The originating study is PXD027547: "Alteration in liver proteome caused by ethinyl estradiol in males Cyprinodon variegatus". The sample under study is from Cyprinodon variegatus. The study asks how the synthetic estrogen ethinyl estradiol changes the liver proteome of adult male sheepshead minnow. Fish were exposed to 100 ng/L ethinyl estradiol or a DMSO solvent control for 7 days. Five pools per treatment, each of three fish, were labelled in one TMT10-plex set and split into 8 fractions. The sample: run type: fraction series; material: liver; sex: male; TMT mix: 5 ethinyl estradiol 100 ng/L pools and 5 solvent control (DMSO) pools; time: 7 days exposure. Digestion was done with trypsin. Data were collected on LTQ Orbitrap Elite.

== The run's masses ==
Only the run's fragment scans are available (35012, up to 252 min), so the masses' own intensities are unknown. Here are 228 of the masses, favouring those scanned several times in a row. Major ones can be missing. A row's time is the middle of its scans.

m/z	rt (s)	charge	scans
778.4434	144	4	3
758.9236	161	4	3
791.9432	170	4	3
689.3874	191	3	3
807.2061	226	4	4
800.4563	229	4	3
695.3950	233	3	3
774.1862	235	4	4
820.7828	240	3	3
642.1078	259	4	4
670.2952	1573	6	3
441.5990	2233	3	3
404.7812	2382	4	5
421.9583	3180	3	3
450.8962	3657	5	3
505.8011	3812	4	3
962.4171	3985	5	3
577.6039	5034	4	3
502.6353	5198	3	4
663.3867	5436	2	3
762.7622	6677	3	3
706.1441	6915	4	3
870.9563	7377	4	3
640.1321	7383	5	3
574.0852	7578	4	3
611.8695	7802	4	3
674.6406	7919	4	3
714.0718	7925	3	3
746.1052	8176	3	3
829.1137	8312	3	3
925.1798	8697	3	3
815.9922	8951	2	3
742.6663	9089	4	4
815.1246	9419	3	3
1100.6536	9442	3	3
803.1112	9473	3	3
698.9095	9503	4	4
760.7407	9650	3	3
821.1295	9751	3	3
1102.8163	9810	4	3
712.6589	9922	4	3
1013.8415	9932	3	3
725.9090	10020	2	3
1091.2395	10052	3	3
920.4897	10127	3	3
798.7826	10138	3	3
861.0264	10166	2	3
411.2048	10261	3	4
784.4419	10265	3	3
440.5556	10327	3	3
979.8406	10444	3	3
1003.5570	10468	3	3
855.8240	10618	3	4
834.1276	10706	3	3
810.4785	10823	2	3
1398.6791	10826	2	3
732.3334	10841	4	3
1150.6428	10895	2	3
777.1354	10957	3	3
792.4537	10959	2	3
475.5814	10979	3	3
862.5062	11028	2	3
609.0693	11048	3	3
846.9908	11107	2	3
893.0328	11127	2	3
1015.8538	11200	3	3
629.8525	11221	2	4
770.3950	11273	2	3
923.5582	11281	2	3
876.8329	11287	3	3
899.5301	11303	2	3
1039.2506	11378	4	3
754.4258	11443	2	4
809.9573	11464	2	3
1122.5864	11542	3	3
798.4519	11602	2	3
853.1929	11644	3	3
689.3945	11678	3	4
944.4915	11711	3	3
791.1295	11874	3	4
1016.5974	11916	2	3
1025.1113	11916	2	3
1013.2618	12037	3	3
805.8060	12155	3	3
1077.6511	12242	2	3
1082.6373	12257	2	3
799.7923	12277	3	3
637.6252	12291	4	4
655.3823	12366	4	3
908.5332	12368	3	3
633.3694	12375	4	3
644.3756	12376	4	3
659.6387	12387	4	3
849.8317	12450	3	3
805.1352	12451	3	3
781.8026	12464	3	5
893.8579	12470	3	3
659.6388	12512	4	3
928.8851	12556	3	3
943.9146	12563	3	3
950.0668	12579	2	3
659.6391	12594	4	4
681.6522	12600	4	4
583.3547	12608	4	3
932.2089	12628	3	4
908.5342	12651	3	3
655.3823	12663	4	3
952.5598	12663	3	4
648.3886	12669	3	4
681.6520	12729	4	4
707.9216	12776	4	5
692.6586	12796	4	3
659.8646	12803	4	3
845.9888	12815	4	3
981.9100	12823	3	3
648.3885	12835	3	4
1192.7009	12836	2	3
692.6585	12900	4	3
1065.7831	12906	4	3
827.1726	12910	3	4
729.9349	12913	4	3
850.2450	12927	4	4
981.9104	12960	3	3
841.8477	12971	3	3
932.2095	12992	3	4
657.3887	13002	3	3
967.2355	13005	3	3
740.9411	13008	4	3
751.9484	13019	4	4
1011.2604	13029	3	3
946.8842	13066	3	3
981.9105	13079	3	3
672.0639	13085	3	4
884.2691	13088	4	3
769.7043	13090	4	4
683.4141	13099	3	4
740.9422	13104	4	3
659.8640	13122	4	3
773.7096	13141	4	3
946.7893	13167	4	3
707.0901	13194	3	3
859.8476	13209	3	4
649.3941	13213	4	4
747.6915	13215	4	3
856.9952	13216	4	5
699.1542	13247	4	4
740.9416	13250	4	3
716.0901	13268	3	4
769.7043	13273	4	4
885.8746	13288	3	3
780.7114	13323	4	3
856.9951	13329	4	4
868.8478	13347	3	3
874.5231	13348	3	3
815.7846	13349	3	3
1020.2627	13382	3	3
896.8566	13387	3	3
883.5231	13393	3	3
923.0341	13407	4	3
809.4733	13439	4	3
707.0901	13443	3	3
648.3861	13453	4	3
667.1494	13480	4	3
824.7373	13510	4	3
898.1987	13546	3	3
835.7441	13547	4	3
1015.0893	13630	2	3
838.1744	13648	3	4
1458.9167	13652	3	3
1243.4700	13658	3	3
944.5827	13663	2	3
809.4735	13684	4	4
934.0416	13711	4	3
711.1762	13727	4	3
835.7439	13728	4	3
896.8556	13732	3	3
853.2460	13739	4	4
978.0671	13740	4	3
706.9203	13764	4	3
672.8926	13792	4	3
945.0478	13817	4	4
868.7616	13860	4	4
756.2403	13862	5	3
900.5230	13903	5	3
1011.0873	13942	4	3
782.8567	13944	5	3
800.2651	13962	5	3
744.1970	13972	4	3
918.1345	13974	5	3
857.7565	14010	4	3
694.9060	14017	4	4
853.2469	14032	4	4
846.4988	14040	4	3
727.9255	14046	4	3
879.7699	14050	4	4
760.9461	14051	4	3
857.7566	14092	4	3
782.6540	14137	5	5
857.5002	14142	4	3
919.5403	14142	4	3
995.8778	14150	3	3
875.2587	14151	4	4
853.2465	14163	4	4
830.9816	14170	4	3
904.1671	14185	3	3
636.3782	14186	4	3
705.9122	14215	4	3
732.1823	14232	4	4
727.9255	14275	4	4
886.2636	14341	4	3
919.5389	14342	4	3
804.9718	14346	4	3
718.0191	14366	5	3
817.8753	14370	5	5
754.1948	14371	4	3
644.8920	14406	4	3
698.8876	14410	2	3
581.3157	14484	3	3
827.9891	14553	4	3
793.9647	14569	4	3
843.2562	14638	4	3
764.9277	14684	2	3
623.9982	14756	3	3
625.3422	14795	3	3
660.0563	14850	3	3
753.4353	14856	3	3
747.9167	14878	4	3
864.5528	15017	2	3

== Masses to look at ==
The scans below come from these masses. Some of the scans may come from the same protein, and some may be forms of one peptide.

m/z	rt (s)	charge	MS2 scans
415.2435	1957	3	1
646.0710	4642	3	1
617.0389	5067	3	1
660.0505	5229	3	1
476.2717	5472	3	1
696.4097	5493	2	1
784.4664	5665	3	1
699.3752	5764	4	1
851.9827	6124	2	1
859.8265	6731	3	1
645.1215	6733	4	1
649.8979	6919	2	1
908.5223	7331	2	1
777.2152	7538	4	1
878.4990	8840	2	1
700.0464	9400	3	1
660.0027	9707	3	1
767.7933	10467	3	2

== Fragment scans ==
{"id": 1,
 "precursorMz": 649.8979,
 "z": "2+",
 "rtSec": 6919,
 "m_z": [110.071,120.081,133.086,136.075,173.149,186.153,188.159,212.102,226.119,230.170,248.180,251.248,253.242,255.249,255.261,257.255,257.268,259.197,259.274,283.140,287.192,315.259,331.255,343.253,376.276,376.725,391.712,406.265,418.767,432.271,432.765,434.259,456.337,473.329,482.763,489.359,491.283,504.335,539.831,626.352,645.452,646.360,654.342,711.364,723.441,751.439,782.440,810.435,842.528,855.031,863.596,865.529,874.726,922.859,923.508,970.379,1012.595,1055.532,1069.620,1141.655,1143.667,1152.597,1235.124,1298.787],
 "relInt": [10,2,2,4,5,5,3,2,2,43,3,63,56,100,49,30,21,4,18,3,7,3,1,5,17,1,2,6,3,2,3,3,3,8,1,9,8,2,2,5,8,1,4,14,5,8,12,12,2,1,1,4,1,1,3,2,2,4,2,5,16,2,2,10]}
Match: [TMT6plex]-GFGYGVLK[TMT6plex] (confident, 99%)
What each peak is:
230.17 → cleaved tag
376.28 → y1
711.36 → b5
782.44 → a6
810.44 → b6
1298.79 → parent
489.36 → y2
645.45 → y4
491.28 → b3
287.19 → b1
406.27 → a2
626.35 → a4
654.34 → b4
865.53 → y6
259.20 → a1
136.08 → imm. Y
434.26 → b2
923.51 → b7
120.08 → imm. F
1012.60 → y7

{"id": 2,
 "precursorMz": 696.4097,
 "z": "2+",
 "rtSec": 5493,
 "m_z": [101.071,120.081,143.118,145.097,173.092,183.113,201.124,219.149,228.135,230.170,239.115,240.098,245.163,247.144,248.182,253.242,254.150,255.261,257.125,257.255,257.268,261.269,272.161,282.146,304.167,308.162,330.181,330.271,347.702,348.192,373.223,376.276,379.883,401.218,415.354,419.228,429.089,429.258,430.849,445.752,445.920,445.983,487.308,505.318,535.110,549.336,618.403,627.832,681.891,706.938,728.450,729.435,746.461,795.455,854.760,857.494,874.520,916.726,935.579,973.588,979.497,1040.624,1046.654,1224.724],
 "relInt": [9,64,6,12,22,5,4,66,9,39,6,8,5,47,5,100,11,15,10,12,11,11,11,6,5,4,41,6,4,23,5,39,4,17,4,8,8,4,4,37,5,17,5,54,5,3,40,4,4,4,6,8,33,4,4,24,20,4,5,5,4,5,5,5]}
Match: FVTAVQQIEK[TMT6plex] (confident, 99%)
What each peak is:
219.15 → a2
120.08 → imm. F
505.32 → y2
247.14 → b2
330.18 → b3-H2O
618.40 → y3
376.28 → y1
230.17 → cleaved tag
746.46 → y4
857.49 → y5-NH3
348.19 → b3
173.09 → int. TA
874.52 → y5
401.22 → b4-H2O
145.10 → int. TA-CO
272.16 → int. VTA
254.15 → int. VTA-H2O
257.13 → int. QQ
101.07 → imm. Q
228.14 → int. VQ
729.44 → y4-NH3
419.23 → b4
728.45 → y4-H2O
487.31 → y2-H2O
973.59 → y6
183.11 → int. VT-H2O
201.12 → int. VT

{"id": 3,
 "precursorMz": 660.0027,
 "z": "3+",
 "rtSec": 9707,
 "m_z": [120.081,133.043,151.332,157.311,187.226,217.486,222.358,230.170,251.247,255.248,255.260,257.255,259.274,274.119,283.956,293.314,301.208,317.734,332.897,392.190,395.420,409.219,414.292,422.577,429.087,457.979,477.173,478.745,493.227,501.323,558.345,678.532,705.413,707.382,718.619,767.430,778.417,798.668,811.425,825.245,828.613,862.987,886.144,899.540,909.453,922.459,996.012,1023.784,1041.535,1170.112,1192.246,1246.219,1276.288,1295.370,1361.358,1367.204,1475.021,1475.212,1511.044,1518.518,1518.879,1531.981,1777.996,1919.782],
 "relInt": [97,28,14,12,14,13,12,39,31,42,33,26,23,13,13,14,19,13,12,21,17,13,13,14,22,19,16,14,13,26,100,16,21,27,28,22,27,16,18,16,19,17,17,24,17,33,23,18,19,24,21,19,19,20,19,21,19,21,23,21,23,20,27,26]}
Match: [TMT6plex]-ALSGFC[Carbamidomethyl]GFMAANLYAR (confident, 99%)
What each peak is:
558.35 → b4
120.08 → imm. F
230.17 → cleaved tag
922.46 → b7
133.04 → imm. C(cam)
778.42 → y7
707.38 → y6
501.32 → b3
705.41 → b5
392.19 → y3-NH3
301.21 → b1
909.45 → y8
274.12 → int. MAA
409.22 → y3
414.29 → b2
493.23 → y13+++

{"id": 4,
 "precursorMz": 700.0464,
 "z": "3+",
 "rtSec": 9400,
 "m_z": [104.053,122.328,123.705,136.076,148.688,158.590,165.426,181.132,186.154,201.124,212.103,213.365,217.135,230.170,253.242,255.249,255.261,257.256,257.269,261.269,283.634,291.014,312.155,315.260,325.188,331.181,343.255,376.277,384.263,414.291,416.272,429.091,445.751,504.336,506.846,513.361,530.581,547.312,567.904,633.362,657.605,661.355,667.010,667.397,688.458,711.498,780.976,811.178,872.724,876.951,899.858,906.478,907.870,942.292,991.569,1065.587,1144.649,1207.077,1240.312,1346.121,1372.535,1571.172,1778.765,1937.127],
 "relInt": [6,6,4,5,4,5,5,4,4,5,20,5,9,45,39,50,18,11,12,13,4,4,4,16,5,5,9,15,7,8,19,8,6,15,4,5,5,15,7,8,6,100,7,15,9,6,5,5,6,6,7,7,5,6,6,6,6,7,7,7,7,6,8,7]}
Match: [TMT6plex]-SVMNPFAMPNLYQK[TMT6plex] (confident, 98%)
What each peak is:
661.36 → b4
230.17 → cleaved tag
416.27 → b2
376.28 → y1
504.34 → y2
547.31 → b3
667.40 → y3
633.36 → a4
104.05 → imm. M
991.57 → y6
325.19 → int. PNL
136.08 → imm. Y

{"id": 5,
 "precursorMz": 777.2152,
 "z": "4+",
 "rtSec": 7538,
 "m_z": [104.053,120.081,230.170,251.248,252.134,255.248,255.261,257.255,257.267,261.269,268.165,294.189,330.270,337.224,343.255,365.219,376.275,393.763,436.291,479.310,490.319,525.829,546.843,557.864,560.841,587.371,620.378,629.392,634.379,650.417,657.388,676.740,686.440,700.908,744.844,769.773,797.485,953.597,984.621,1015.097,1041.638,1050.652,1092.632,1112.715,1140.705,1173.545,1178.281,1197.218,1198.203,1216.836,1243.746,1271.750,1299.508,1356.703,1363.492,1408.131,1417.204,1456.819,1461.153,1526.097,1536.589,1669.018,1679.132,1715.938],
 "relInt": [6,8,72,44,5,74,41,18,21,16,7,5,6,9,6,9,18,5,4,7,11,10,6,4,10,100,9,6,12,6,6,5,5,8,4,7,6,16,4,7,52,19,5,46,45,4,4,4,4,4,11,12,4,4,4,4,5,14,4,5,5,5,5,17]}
Match: [TMT6plex]-LRPAFLGGVMQGAGNK[TMT6plex]PPGLVPNK[TMT6plex] (confident, 99%)
What each peak is:
587.37 → y3
230.17 → cleaved tag
1041.64 → b8
1112.72 → a9
1140.71 → b9
1050.65 → y8
376.28 → y1
953.60 → y7
1456.82 → b12
1271.75 → b10
1243.75 → a10
490.32 → y2
525.83 → y8++
365.22 → int. PPGL
120.08 → imm. F
268.17 → int. PGL
769.77 → b19+++
650.42 → b4-NH3
797.49 → b5-NH3
104.05 → imm. M
343.26 → b1
686.44 → y4
294.19 → y3++
252.13 → int. PPG
984.62 → b7

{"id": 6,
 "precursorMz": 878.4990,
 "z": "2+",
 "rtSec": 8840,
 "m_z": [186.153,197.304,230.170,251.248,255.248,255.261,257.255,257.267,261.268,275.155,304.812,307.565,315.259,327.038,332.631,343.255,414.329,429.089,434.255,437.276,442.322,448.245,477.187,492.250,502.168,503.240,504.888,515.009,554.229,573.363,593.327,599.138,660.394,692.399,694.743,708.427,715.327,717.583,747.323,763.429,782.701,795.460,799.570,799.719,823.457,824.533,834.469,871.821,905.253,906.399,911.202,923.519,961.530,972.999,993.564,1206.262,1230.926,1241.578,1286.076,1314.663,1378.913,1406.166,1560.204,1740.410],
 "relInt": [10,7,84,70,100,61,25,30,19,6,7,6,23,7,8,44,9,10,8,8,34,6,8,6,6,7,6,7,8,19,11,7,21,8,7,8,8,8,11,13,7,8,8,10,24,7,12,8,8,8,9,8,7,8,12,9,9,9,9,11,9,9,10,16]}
Match: [TMT6plex]-LVMSYVAAVC[Carbamidomethyl]GK[TMT6plex] (confident, 99%)
What each peak is:
230.17 → cleaved tag
343.26 → b1
442.32 → b2
823.46 → b5
315.26 → a1
660.39 → b4
573.36 → b3
763.43 → y5
993.56 → b7
834.47 → y6
593.33 → y3
1314.66 → y10
414.33 → a2
795.46 → a5
692.40 → y4

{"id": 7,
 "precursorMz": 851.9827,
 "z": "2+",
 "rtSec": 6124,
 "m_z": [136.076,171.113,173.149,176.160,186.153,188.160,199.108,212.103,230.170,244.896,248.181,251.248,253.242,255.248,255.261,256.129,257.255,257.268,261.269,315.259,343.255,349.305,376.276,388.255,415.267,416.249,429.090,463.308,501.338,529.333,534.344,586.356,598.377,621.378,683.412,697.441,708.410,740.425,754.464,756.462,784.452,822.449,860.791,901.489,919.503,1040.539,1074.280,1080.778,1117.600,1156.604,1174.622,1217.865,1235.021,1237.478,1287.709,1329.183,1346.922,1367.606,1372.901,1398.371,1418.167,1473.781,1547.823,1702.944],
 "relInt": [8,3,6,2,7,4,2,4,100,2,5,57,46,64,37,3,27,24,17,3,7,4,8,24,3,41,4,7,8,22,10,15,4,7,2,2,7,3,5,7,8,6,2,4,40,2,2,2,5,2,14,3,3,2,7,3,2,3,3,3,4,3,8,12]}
Match: [TMT6plex]-WLGPTPNSSASK[TMT6plex] (confident, 99%)
What each peak is:
230.17 → cleaved tag
416.25 → b1
919.50 → y7
388.26 → a1
529.33 → b2
586.36 → b3
1174.62 → y10
1702.94 → parent
534.34 → y3
376.28 → y1
784.45 → b5
501.34 → a2
463.31 → y2
708.41 → y5
1287.71 → y11
756.46 → a5
621.38 → y4
822.45 → y6
1117.60 → y9
901.49 → y7-H2O
256.13 → int. GPT
1156.60 → y10-H2O
683.41 → b4

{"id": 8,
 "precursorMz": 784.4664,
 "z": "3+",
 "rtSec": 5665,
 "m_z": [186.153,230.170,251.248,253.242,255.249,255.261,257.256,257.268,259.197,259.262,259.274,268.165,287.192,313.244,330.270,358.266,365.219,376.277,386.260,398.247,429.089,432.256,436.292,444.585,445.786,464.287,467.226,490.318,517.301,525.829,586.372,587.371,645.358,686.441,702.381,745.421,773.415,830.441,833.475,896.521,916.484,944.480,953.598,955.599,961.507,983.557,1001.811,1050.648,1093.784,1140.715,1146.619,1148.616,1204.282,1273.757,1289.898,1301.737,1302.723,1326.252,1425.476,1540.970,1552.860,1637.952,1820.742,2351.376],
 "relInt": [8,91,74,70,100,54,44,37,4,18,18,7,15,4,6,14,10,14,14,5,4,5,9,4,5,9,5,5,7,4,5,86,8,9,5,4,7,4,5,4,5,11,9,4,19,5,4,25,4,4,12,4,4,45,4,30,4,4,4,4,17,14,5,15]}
Relative to scan 5, the neutral mass is about 754.45 Da lighter. The peaks in common include scan 5's y1, y2, y3, y4, y7, y8 and y8++. Moved by the same mass: that scan's b8 to 287.19 (b1 here), b9 to 386.26 (b2 here), b10 to 517.30 (b3 here), b12 to 702.38 (b5 here).
Match: [TMT6plex]-GVMQGAGNK[TMT6plex]PPGLVPNK[TMT6plex] (confident, 99%)
What each peak is:
230.17 → cleaved tag
587.37 → y3
1301.74 → b9
1050.65 → y8
1552.86 → b12
2351.38 → parent
287.19 → b1
376.28 → y1
358.27 → a2
386.26 → b2
944.48 → b8
365.22 → int. PPGL
686.44 → y4
953.60 → y7
464.29 → int. PPGLV
645.36 → b4
517.30 → b3
773.42 → b6
268.17 → int. PGL
833.48 → b13++
702.38 → b5
916.48 → a8
490.32 → y2
259.20 → a1
525.83 → y8++
745.42 → a6
830.44 → b7

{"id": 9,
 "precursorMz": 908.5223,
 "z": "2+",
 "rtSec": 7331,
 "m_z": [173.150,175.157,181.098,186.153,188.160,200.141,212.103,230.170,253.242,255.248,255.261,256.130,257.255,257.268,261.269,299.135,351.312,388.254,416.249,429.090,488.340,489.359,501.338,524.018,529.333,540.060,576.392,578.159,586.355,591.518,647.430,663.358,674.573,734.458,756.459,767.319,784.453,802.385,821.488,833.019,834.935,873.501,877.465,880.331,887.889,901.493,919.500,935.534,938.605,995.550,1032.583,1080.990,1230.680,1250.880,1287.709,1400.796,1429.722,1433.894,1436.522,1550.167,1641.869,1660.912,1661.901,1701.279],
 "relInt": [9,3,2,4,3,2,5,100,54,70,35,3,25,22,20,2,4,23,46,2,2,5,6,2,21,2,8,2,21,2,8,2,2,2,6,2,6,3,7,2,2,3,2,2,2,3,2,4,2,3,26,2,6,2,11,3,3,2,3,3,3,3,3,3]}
Compared with scan 7, this peptide measures about 113.08 Da heavier. The peaks in common include that scan's b1, b2, b3 and b5. Shifted by that mass: that scan's y1 to 489.36 (y2 here), y2 to 576.39 (y3 here), y3 to 647.43 (y4 here), y4 to 734.46 (y5 here), y5 to 821.49 (y6 here).
Match: [TMT6plex]-WLGPTPNSSASK[TMT6plex]L (confident, 99%)
What each peak is:
230.17 → cleaved tag
416.25 → b1
1032.58 → y8
388.25 → a1
529.33 → b2
586.36 → b3
1287.71 → y11
576.39 → y3
647.43 → y4
821.49 → y6
784.45 → b5
1230.68 → y10
756.46 → a5
501.34 → a2
489.36 → y2
935.53 → y7
1400.80 → y12
256.13 → int. GPT
995.55 → b7
734.46 → y5
299.14 → int. PNS

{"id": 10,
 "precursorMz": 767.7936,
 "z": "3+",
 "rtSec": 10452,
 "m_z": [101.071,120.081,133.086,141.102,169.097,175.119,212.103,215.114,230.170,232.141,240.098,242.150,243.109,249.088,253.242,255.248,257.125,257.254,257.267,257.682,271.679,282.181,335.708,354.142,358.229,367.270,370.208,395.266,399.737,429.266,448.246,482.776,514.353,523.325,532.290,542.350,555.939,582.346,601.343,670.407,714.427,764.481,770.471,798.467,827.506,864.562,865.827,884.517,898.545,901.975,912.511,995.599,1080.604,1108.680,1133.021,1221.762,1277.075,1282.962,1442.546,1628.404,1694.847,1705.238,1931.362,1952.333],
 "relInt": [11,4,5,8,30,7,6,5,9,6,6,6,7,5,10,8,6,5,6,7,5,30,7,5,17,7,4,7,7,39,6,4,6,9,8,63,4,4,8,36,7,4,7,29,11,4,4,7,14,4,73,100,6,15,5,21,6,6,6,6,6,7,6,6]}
Match: [TMT6plex]-QAIQQNPALLPALLQQLGR (confident, 99%)
What each peak is:
995.60 → y9
912.51 → b6
542.35 → b3
429.27 → b2
670.41 → b4
282.18 → int. PAL
169.10 → int. PA
798.47 → b5
1221.76 → y11
358.23 → b1
1108.68 → y10
898.55 → y8
827.51 → y7
101.07 → imm. Q
523.33 → int. PALLQ
230.17 → cleaved tag
141.10 → int. PA-CO
601.34 → y5
714.43 → y6
884.52 → a6
770.47 → a5
395.27 → int. PALL
243.11 → int. QN
175.12 → y1
1080.60 → b8
514.35 → a3
212.10 → int. NP
257.13 → int. QQ
232.14 → y2
242.15 → int. IQ
215.11 → y2-NH3
370.21 → int. IQQ

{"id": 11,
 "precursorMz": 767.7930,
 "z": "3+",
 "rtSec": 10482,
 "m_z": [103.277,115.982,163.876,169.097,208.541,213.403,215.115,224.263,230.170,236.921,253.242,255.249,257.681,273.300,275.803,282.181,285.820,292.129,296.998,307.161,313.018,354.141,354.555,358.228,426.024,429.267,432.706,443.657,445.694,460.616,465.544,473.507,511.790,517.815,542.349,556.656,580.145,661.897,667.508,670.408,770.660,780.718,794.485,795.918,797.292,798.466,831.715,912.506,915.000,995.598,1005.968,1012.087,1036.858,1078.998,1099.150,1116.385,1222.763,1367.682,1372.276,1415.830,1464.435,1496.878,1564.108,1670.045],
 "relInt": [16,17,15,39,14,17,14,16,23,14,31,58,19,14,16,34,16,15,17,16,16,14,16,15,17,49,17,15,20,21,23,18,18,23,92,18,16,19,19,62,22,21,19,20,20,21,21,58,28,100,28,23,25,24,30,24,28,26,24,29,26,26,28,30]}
Same precursor as scan 10. The peaks in common include scan 10's b1, b2, b3, b4, b5, b6 and y9.
Match: [TMT6plex]-QAIQQNPALLPALLQQLGR (fairly confident, 90%)
What each peak is:
995.60 → y9
542.35 → b3
670.41 → b4
912.51 → b6
429.27 → b2
282.18 → int. PAL
230.17 → cleaved tag
798.47 → b5
358.23 → b1
215.12 → y2-NH3

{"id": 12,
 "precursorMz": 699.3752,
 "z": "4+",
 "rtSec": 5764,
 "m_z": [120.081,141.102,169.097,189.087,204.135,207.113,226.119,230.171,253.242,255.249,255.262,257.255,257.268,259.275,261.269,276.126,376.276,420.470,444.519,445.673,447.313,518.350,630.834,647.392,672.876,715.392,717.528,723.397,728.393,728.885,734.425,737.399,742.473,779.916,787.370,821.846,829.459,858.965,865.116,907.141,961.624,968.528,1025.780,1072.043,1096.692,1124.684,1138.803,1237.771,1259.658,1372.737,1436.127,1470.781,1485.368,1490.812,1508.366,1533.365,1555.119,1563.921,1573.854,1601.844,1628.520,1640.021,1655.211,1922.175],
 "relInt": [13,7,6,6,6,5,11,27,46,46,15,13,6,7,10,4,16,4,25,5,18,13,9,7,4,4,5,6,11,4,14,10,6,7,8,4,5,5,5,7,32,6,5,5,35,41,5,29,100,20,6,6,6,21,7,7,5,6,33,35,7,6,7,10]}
Match: RIWSEDK[TMT6plex]DITQPQSFSEAAK[TMT6plex] (confident, 99%)
What each peak is:
1259.66 → b8
1601.84 → b11
1573.85 → a11
230.17 → cleaved tag
1372.74 → b9
447.31 → y2
376.28 → y1
734.43 → y5
120.08 → imm. F
518.35 → y3
728.39 → b10-H2O++
737.40 → b10++
787.37 → b6
647.39 → y4
968.53 → y7
728.89 → b10-NH3++

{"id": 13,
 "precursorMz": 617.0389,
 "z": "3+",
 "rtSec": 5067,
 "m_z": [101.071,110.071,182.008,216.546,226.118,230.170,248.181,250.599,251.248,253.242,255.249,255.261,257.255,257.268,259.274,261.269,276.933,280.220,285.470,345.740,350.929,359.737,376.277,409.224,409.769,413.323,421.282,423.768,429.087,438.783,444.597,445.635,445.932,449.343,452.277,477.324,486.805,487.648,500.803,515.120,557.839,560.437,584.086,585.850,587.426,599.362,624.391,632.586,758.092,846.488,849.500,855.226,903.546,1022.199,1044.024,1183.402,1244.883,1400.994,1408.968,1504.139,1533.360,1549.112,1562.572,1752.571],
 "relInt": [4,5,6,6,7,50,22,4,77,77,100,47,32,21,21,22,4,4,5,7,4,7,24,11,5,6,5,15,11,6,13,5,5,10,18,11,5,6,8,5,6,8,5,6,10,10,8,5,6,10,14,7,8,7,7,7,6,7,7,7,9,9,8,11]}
Match: [TMT6plex]-K[TMT6plex]MQGPPQFTK[TMT6plex] (fairly confident, 90%)
What each peak is:
230.17 → cleaved tag
376.28 → y1
452.28 → b4++
423.77 → b3++
849.50 → y5
477.32 → y2
587.43 → b1
903.55 → b4
624.39 → y3
500.80 → b5++
359.74 → b2++
101.07 → imm. Q

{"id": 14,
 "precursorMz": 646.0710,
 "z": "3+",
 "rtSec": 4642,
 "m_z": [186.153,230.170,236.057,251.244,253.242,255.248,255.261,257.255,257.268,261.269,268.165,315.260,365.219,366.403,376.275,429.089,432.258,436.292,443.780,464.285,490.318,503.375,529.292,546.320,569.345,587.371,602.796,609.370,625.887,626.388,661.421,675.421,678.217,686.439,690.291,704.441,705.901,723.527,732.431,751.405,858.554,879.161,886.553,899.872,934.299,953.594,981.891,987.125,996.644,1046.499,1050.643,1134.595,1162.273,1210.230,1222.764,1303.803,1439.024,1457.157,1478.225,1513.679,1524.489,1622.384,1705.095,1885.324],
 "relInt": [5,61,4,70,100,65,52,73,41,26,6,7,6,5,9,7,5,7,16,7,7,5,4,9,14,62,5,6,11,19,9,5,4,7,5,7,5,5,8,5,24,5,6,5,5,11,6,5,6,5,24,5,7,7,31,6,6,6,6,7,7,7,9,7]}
Compared with scan 8, this peptide measures about 415.19 Da lighter. Recurring here: that scan's y1, y2, y3, y4, y7 and y8. Shifted by that mass, divided by the ion's charge: that scan's b8 to 529.29 (b4 here), b9 to 886.55 (b5 here), b13++ to 625.89 (b9++ here).
Match: [TMT6plex]-GAGNK[TMT6plex]PPGLVPNK[TMT6plex] (confident, 99%)
What each peak is:
587.37 → y3
230.17 → cleaved tag
1050.64 → y8
858.55 → a5
443.78 → b5++
569.35 → b8++
625.89 → b9++
953.59 → y7
376.28 → y1
686.44 → y4
490.32 → y2
886.55 → b5
675.42 → b10++
529.29 → b4

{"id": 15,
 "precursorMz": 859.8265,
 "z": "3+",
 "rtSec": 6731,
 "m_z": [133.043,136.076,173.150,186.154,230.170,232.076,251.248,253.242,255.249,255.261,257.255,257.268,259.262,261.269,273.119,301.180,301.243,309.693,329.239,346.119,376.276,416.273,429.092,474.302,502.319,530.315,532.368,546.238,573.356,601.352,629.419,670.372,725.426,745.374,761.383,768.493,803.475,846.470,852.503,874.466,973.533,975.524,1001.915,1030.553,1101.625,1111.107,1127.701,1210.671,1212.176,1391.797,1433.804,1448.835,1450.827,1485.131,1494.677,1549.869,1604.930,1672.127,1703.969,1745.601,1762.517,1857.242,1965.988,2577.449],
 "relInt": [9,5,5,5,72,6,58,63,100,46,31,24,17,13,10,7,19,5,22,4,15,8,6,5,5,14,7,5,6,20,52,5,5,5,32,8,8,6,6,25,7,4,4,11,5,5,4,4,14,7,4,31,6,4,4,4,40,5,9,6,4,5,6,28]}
Match: [TMT6plex]-VSNAC[Carbamidomethyl]LVGVGYTQTLRPGVK[TMT6plex] (confident, 99%)
What each peak is:
230.17 → cleaved tag
629.42 → y4
1604.93 → y13
761.38 → b5
1448.84 → y11
2577.45 → parent
874.47 → b6
329.24 → b1
601.35 → b4
301.24 → a1
376.28 → y1
530.32 → b3
1030.55 → b8
273.12 → int. SNA
133.04 → imm. C(cam)
416.27 → b2
768.49 → y5-NH3
973.53 → b7
532.37 → y3
852.50 → y14++
846.47 → a6
573.36 → a4
136.08 → imm. Y
502.32 → a3
1127.70 → y8
346.12 → int. NAC[Carbamidomethyl]

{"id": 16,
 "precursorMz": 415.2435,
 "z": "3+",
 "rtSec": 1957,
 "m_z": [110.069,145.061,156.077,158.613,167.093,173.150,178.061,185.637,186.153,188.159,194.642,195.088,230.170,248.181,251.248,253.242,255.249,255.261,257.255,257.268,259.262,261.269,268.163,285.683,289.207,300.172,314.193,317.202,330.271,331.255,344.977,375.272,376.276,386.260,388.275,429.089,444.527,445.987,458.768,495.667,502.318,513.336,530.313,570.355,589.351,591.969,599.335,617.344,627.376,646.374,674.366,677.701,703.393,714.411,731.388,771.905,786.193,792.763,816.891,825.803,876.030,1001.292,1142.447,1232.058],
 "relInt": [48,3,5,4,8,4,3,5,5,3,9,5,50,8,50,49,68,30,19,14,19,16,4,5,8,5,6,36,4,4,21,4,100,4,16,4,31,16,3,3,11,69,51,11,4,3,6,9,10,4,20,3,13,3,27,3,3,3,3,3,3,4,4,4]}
Match: [TMT6plex]-SVNSGGHK[TMT6plex] (confident, 99%)
What each peak is:
376.28 → y1
513.34 → y2
530.31 → b3
230.17 → cleaved tag
110.07 → imm. H
317.20 → b1
731.39 → b6
674.37 → b5
388.28 → a2
703.39 → a6
502.32 → a3
570.36 → y3
627.38 → y4
617.34 → b4
289.21 → a1
167.09 → int. GH-CO
314.19 → y4++
599.34 → b4-H2O
195.09 → int. GH
285.68 → y3++
589.35 → a4
646.37 → a5
714.41 → y5
145.06 → int. SG

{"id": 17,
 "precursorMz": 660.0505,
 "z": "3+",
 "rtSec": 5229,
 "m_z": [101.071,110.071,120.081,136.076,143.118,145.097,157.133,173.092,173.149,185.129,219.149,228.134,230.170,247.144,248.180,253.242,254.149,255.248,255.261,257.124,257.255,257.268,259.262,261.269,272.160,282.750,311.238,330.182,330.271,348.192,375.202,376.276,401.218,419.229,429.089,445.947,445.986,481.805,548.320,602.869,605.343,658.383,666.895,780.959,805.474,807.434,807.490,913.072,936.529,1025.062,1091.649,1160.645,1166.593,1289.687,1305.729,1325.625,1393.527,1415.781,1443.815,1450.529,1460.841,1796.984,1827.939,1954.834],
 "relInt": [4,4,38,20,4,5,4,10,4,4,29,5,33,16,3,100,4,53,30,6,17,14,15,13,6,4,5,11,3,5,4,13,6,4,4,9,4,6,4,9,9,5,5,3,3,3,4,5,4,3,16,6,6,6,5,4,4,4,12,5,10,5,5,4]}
Compared with scan 2, this peptide measures about 586.32 Da heavier. The peaks in common include scan 2's b2, b3, b4 and y1. Shifted by that mass: that scan's y2 to 1091.65 (y6 here), y5 to 1460.84 (y9 here).
Match: FVTAVQQIEK[TMT6plex]GGDK[TMT6plex] (confident, 99%)
What each peak is:
120.08 → imm. F
230.17 → cleaved tag
219.15 → a2
247.14 → b2
1091.65 → y6
376.28 → y1
1443.82 → y9-NH3
330.18 → b3-H2O
1460.84 → y9
602.87 → y7++
605.34 → y4
272.16 → int. VTA
481.81 → y5++
401.22 → b4-H2O
348.19 → b3
658.38 → y8-NH3++
666.90 → y8++
254.15 → int. VTA-H2O
419.23 → b4
548.32 → y3
101.07 → imm. Q

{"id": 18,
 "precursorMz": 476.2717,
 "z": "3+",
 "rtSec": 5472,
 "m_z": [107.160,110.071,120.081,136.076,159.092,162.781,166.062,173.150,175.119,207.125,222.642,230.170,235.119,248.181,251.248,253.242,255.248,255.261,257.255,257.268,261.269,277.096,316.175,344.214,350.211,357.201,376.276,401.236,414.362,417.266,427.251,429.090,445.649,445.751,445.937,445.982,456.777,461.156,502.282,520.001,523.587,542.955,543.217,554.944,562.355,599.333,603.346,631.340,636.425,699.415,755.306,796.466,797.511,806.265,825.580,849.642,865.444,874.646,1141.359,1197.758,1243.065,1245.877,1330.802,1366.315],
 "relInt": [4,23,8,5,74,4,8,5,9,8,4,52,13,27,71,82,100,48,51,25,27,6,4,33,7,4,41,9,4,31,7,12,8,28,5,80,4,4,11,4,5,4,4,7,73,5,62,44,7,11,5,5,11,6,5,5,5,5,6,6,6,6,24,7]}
Match: [TMT6plex]-NTWPHWK[TMT6plex] (confident, 98%)
What each peak is:
159.09 → imm. W
562.36 → y2
603.35 → a3
230.17 → cleaved tag
631.34 → b3
376.28 → y1
344.21 → b1
417.27 → a2
110.07 → imm. H
699.42 → y3
427.25 → b2-H2O
350.21 → y3++
796.47 → y4
865.44 → b5

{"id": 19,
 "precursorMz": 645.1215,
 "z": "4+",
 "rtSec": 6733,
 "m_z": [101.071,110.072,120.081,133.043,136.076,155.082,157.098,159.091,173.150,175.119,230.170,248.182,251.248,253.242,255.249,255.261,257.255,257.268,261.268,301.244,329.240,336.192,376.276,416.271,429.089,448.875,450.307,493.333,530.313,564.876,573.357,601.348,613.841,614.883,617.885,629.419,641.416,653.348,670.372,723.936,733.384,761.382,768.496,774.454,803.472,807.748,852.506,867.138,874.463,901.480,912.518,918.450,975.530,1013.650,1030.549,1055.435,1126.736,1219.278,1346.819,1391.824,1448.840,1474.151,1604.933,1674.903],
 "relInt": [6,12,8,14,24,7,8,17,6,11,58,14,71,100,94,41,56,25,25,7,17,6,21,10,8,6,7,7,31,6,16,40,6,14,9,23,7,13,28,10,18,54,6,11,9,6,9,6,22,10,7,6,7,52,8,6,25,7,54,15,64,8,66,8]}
The same neutral mass as scan 15, in a different charge state and at about the same time. Shared peaks include scan 15's b5, b6, b8, y1, y4, y11, y13 and y14++.
Match: [TMT6plex]-VSNAC[Carbamidomethyl]LVGVGYTQTLRPGVK[TMT6plex] (confident, 99%)
What each peak is:
1604.93 → y13
1448.84 → y11
230.17 → cleaved tag
761.38 → b5
601.35 → b4
530.31 → b3
136.08 → imm. Y
629.42 → y4
874.46 → b6
376.28 → y1
733.38 → a5
329.24 → b1
573.36 → a4
1391.82 → y10
133.04 → imm. C(cam)
614.88 → y9++
774.45 → y12++
416.27 → b2
852.51 → y14++
1030.55 → b8
301.24 → a1
101.07 → imm. Q
768.50 → y5-NH3

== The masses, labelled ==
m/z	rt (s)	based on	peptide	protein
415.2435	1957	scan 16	[TMT6plex]-SVNSGGHK[TMT6plex]	Non-selective voltage-gated ion channel VDAC3 (A0A3Q2EEF7)
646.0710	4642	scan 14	[TMT6plex]-GAGNK[TMT6plex]PPGLVPNK[TMT6plex]	Glutathione S-transferase kappa (A0A3Q2C6M4)
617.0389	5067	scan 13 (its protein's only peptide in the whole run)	[TMT6plex]-K[TMT6plex]MQGPPQFTK[TMT6plex]	Myosin, light chain kinase 5 (A0A3Q2G792) (rests on one peptide)
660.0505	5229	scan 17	FVTAVQQIEK[TMT6plex]GGDK[TMT6plex]	Glutathione S-transferase kappa (A0A3Q2C6M4)
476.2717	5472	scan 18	[TMT6plex]-NTWPHWK[TMT6plex]	Unconventional myosin-Ib (A0A3Q2C8I6)
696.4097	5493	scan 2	FVTAVQQIEK[TMT6plex]	Glutathione S-transferase kappa (A0A3Q2C6M4)
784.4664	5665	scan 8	[TMT6plex]-GVMQGAGNK[TMT6plex]PPGLVPNK[TMT6plex]	Glutathione S-transferase kappa (A0A3Q2C6M4)
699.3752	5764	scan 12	RIWSEDK[TMT6plex]DITQPQSFSEAAK[TMT6plex]	Glutathione S-transferase kappa (A0A3Q2C6M4)
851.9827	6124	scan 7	[TMT6plex]-WLGPTPNSSASK[TMT6plex]	Glutathione S-transferase kappa (A0A3Q2C6M4)
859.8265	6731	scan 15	[TMT6plex]-VSNAC[Carbamidomethyl]LVGVGYTQTLRPGVK[TMT6plex]	Non-selective voltage-gated ion channel VDAC3 (A0A3Q2EEF7)
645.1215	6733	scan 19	[TMT6plex]-VSNAC[Carbamidomethyl]LVGVGYTQTLRPGVK[TMT6plex]	Non-selective voltage-gated ion channel VDAC3 (A0A3Q2EEF7)
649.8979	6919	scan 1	[TMT6plex]-GFGYGVLK[TMT6plex]	Non-selective voltage-gated ion channel VDAC3 (A0A3Q2EEF7)
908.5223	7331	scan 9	[TMT6plex]-WLGPTPNSSASK[TMT6plex]L	Glutathione S-transferase kappa (A0A3Q2C6M4)
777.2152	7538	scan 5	[TMT6plex]-LRPAFLGGVMQGAGNK[TMT6plex]PPGLVPNK[TMT6plex]	Glutathione S-transferase kappa (A0A3Q2C6M4)
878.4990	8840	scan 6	[TMT6plex]-LVMSYVAAVC[Carbamidomethyl]GK[TMT6plex]	Unconventional myosin-Ib (A0A3Q2C8I6)
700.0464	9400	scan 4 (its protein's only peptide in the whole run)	[TMT6plex]-SVMNPFAMPNLYQK[TMT6plex]	Stress-induced-phosphoprotein 1 (A0A3Q2DAR3) (rests on one peptide)
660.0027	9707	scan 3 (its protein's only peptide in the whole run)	[TMT6plex]-ALSGFC[Carbamidomethyl]GFMAANLYAR	Coatomer subunit beta (A0A3Q2DQT9) (rests on one peptide)
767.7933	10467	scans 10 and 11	[TMT6plex]-QAIQQNPALLPALLQQLGR	UV excision repair protein RAD23 (A0A3Q2DCG1)

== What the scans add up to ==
- Scans 1, 15, 16 and 19: 3 peptides of Non-selective voltage-gated ion channel VDAC3 (A0A3Q2EEF7). These scans cover residues 60-67, 276-295 and 306-313 of its 322 residues.
- Scans 2, 5, 7, 8, 9, 12, 14 and 17: 8 peptides of Glutathione S-transferase kappa (A0A3Q2C6M4). These scans cover residues 38-61, 101-114, 126-145 and 216-228 of its 228 residues.
- Scans 6 and 18: 2 peptides of Unconventional myosin-Ib (A0A3Q2C8I6). These scans cover residues 117-128 and 648-654 of its 1170 residues.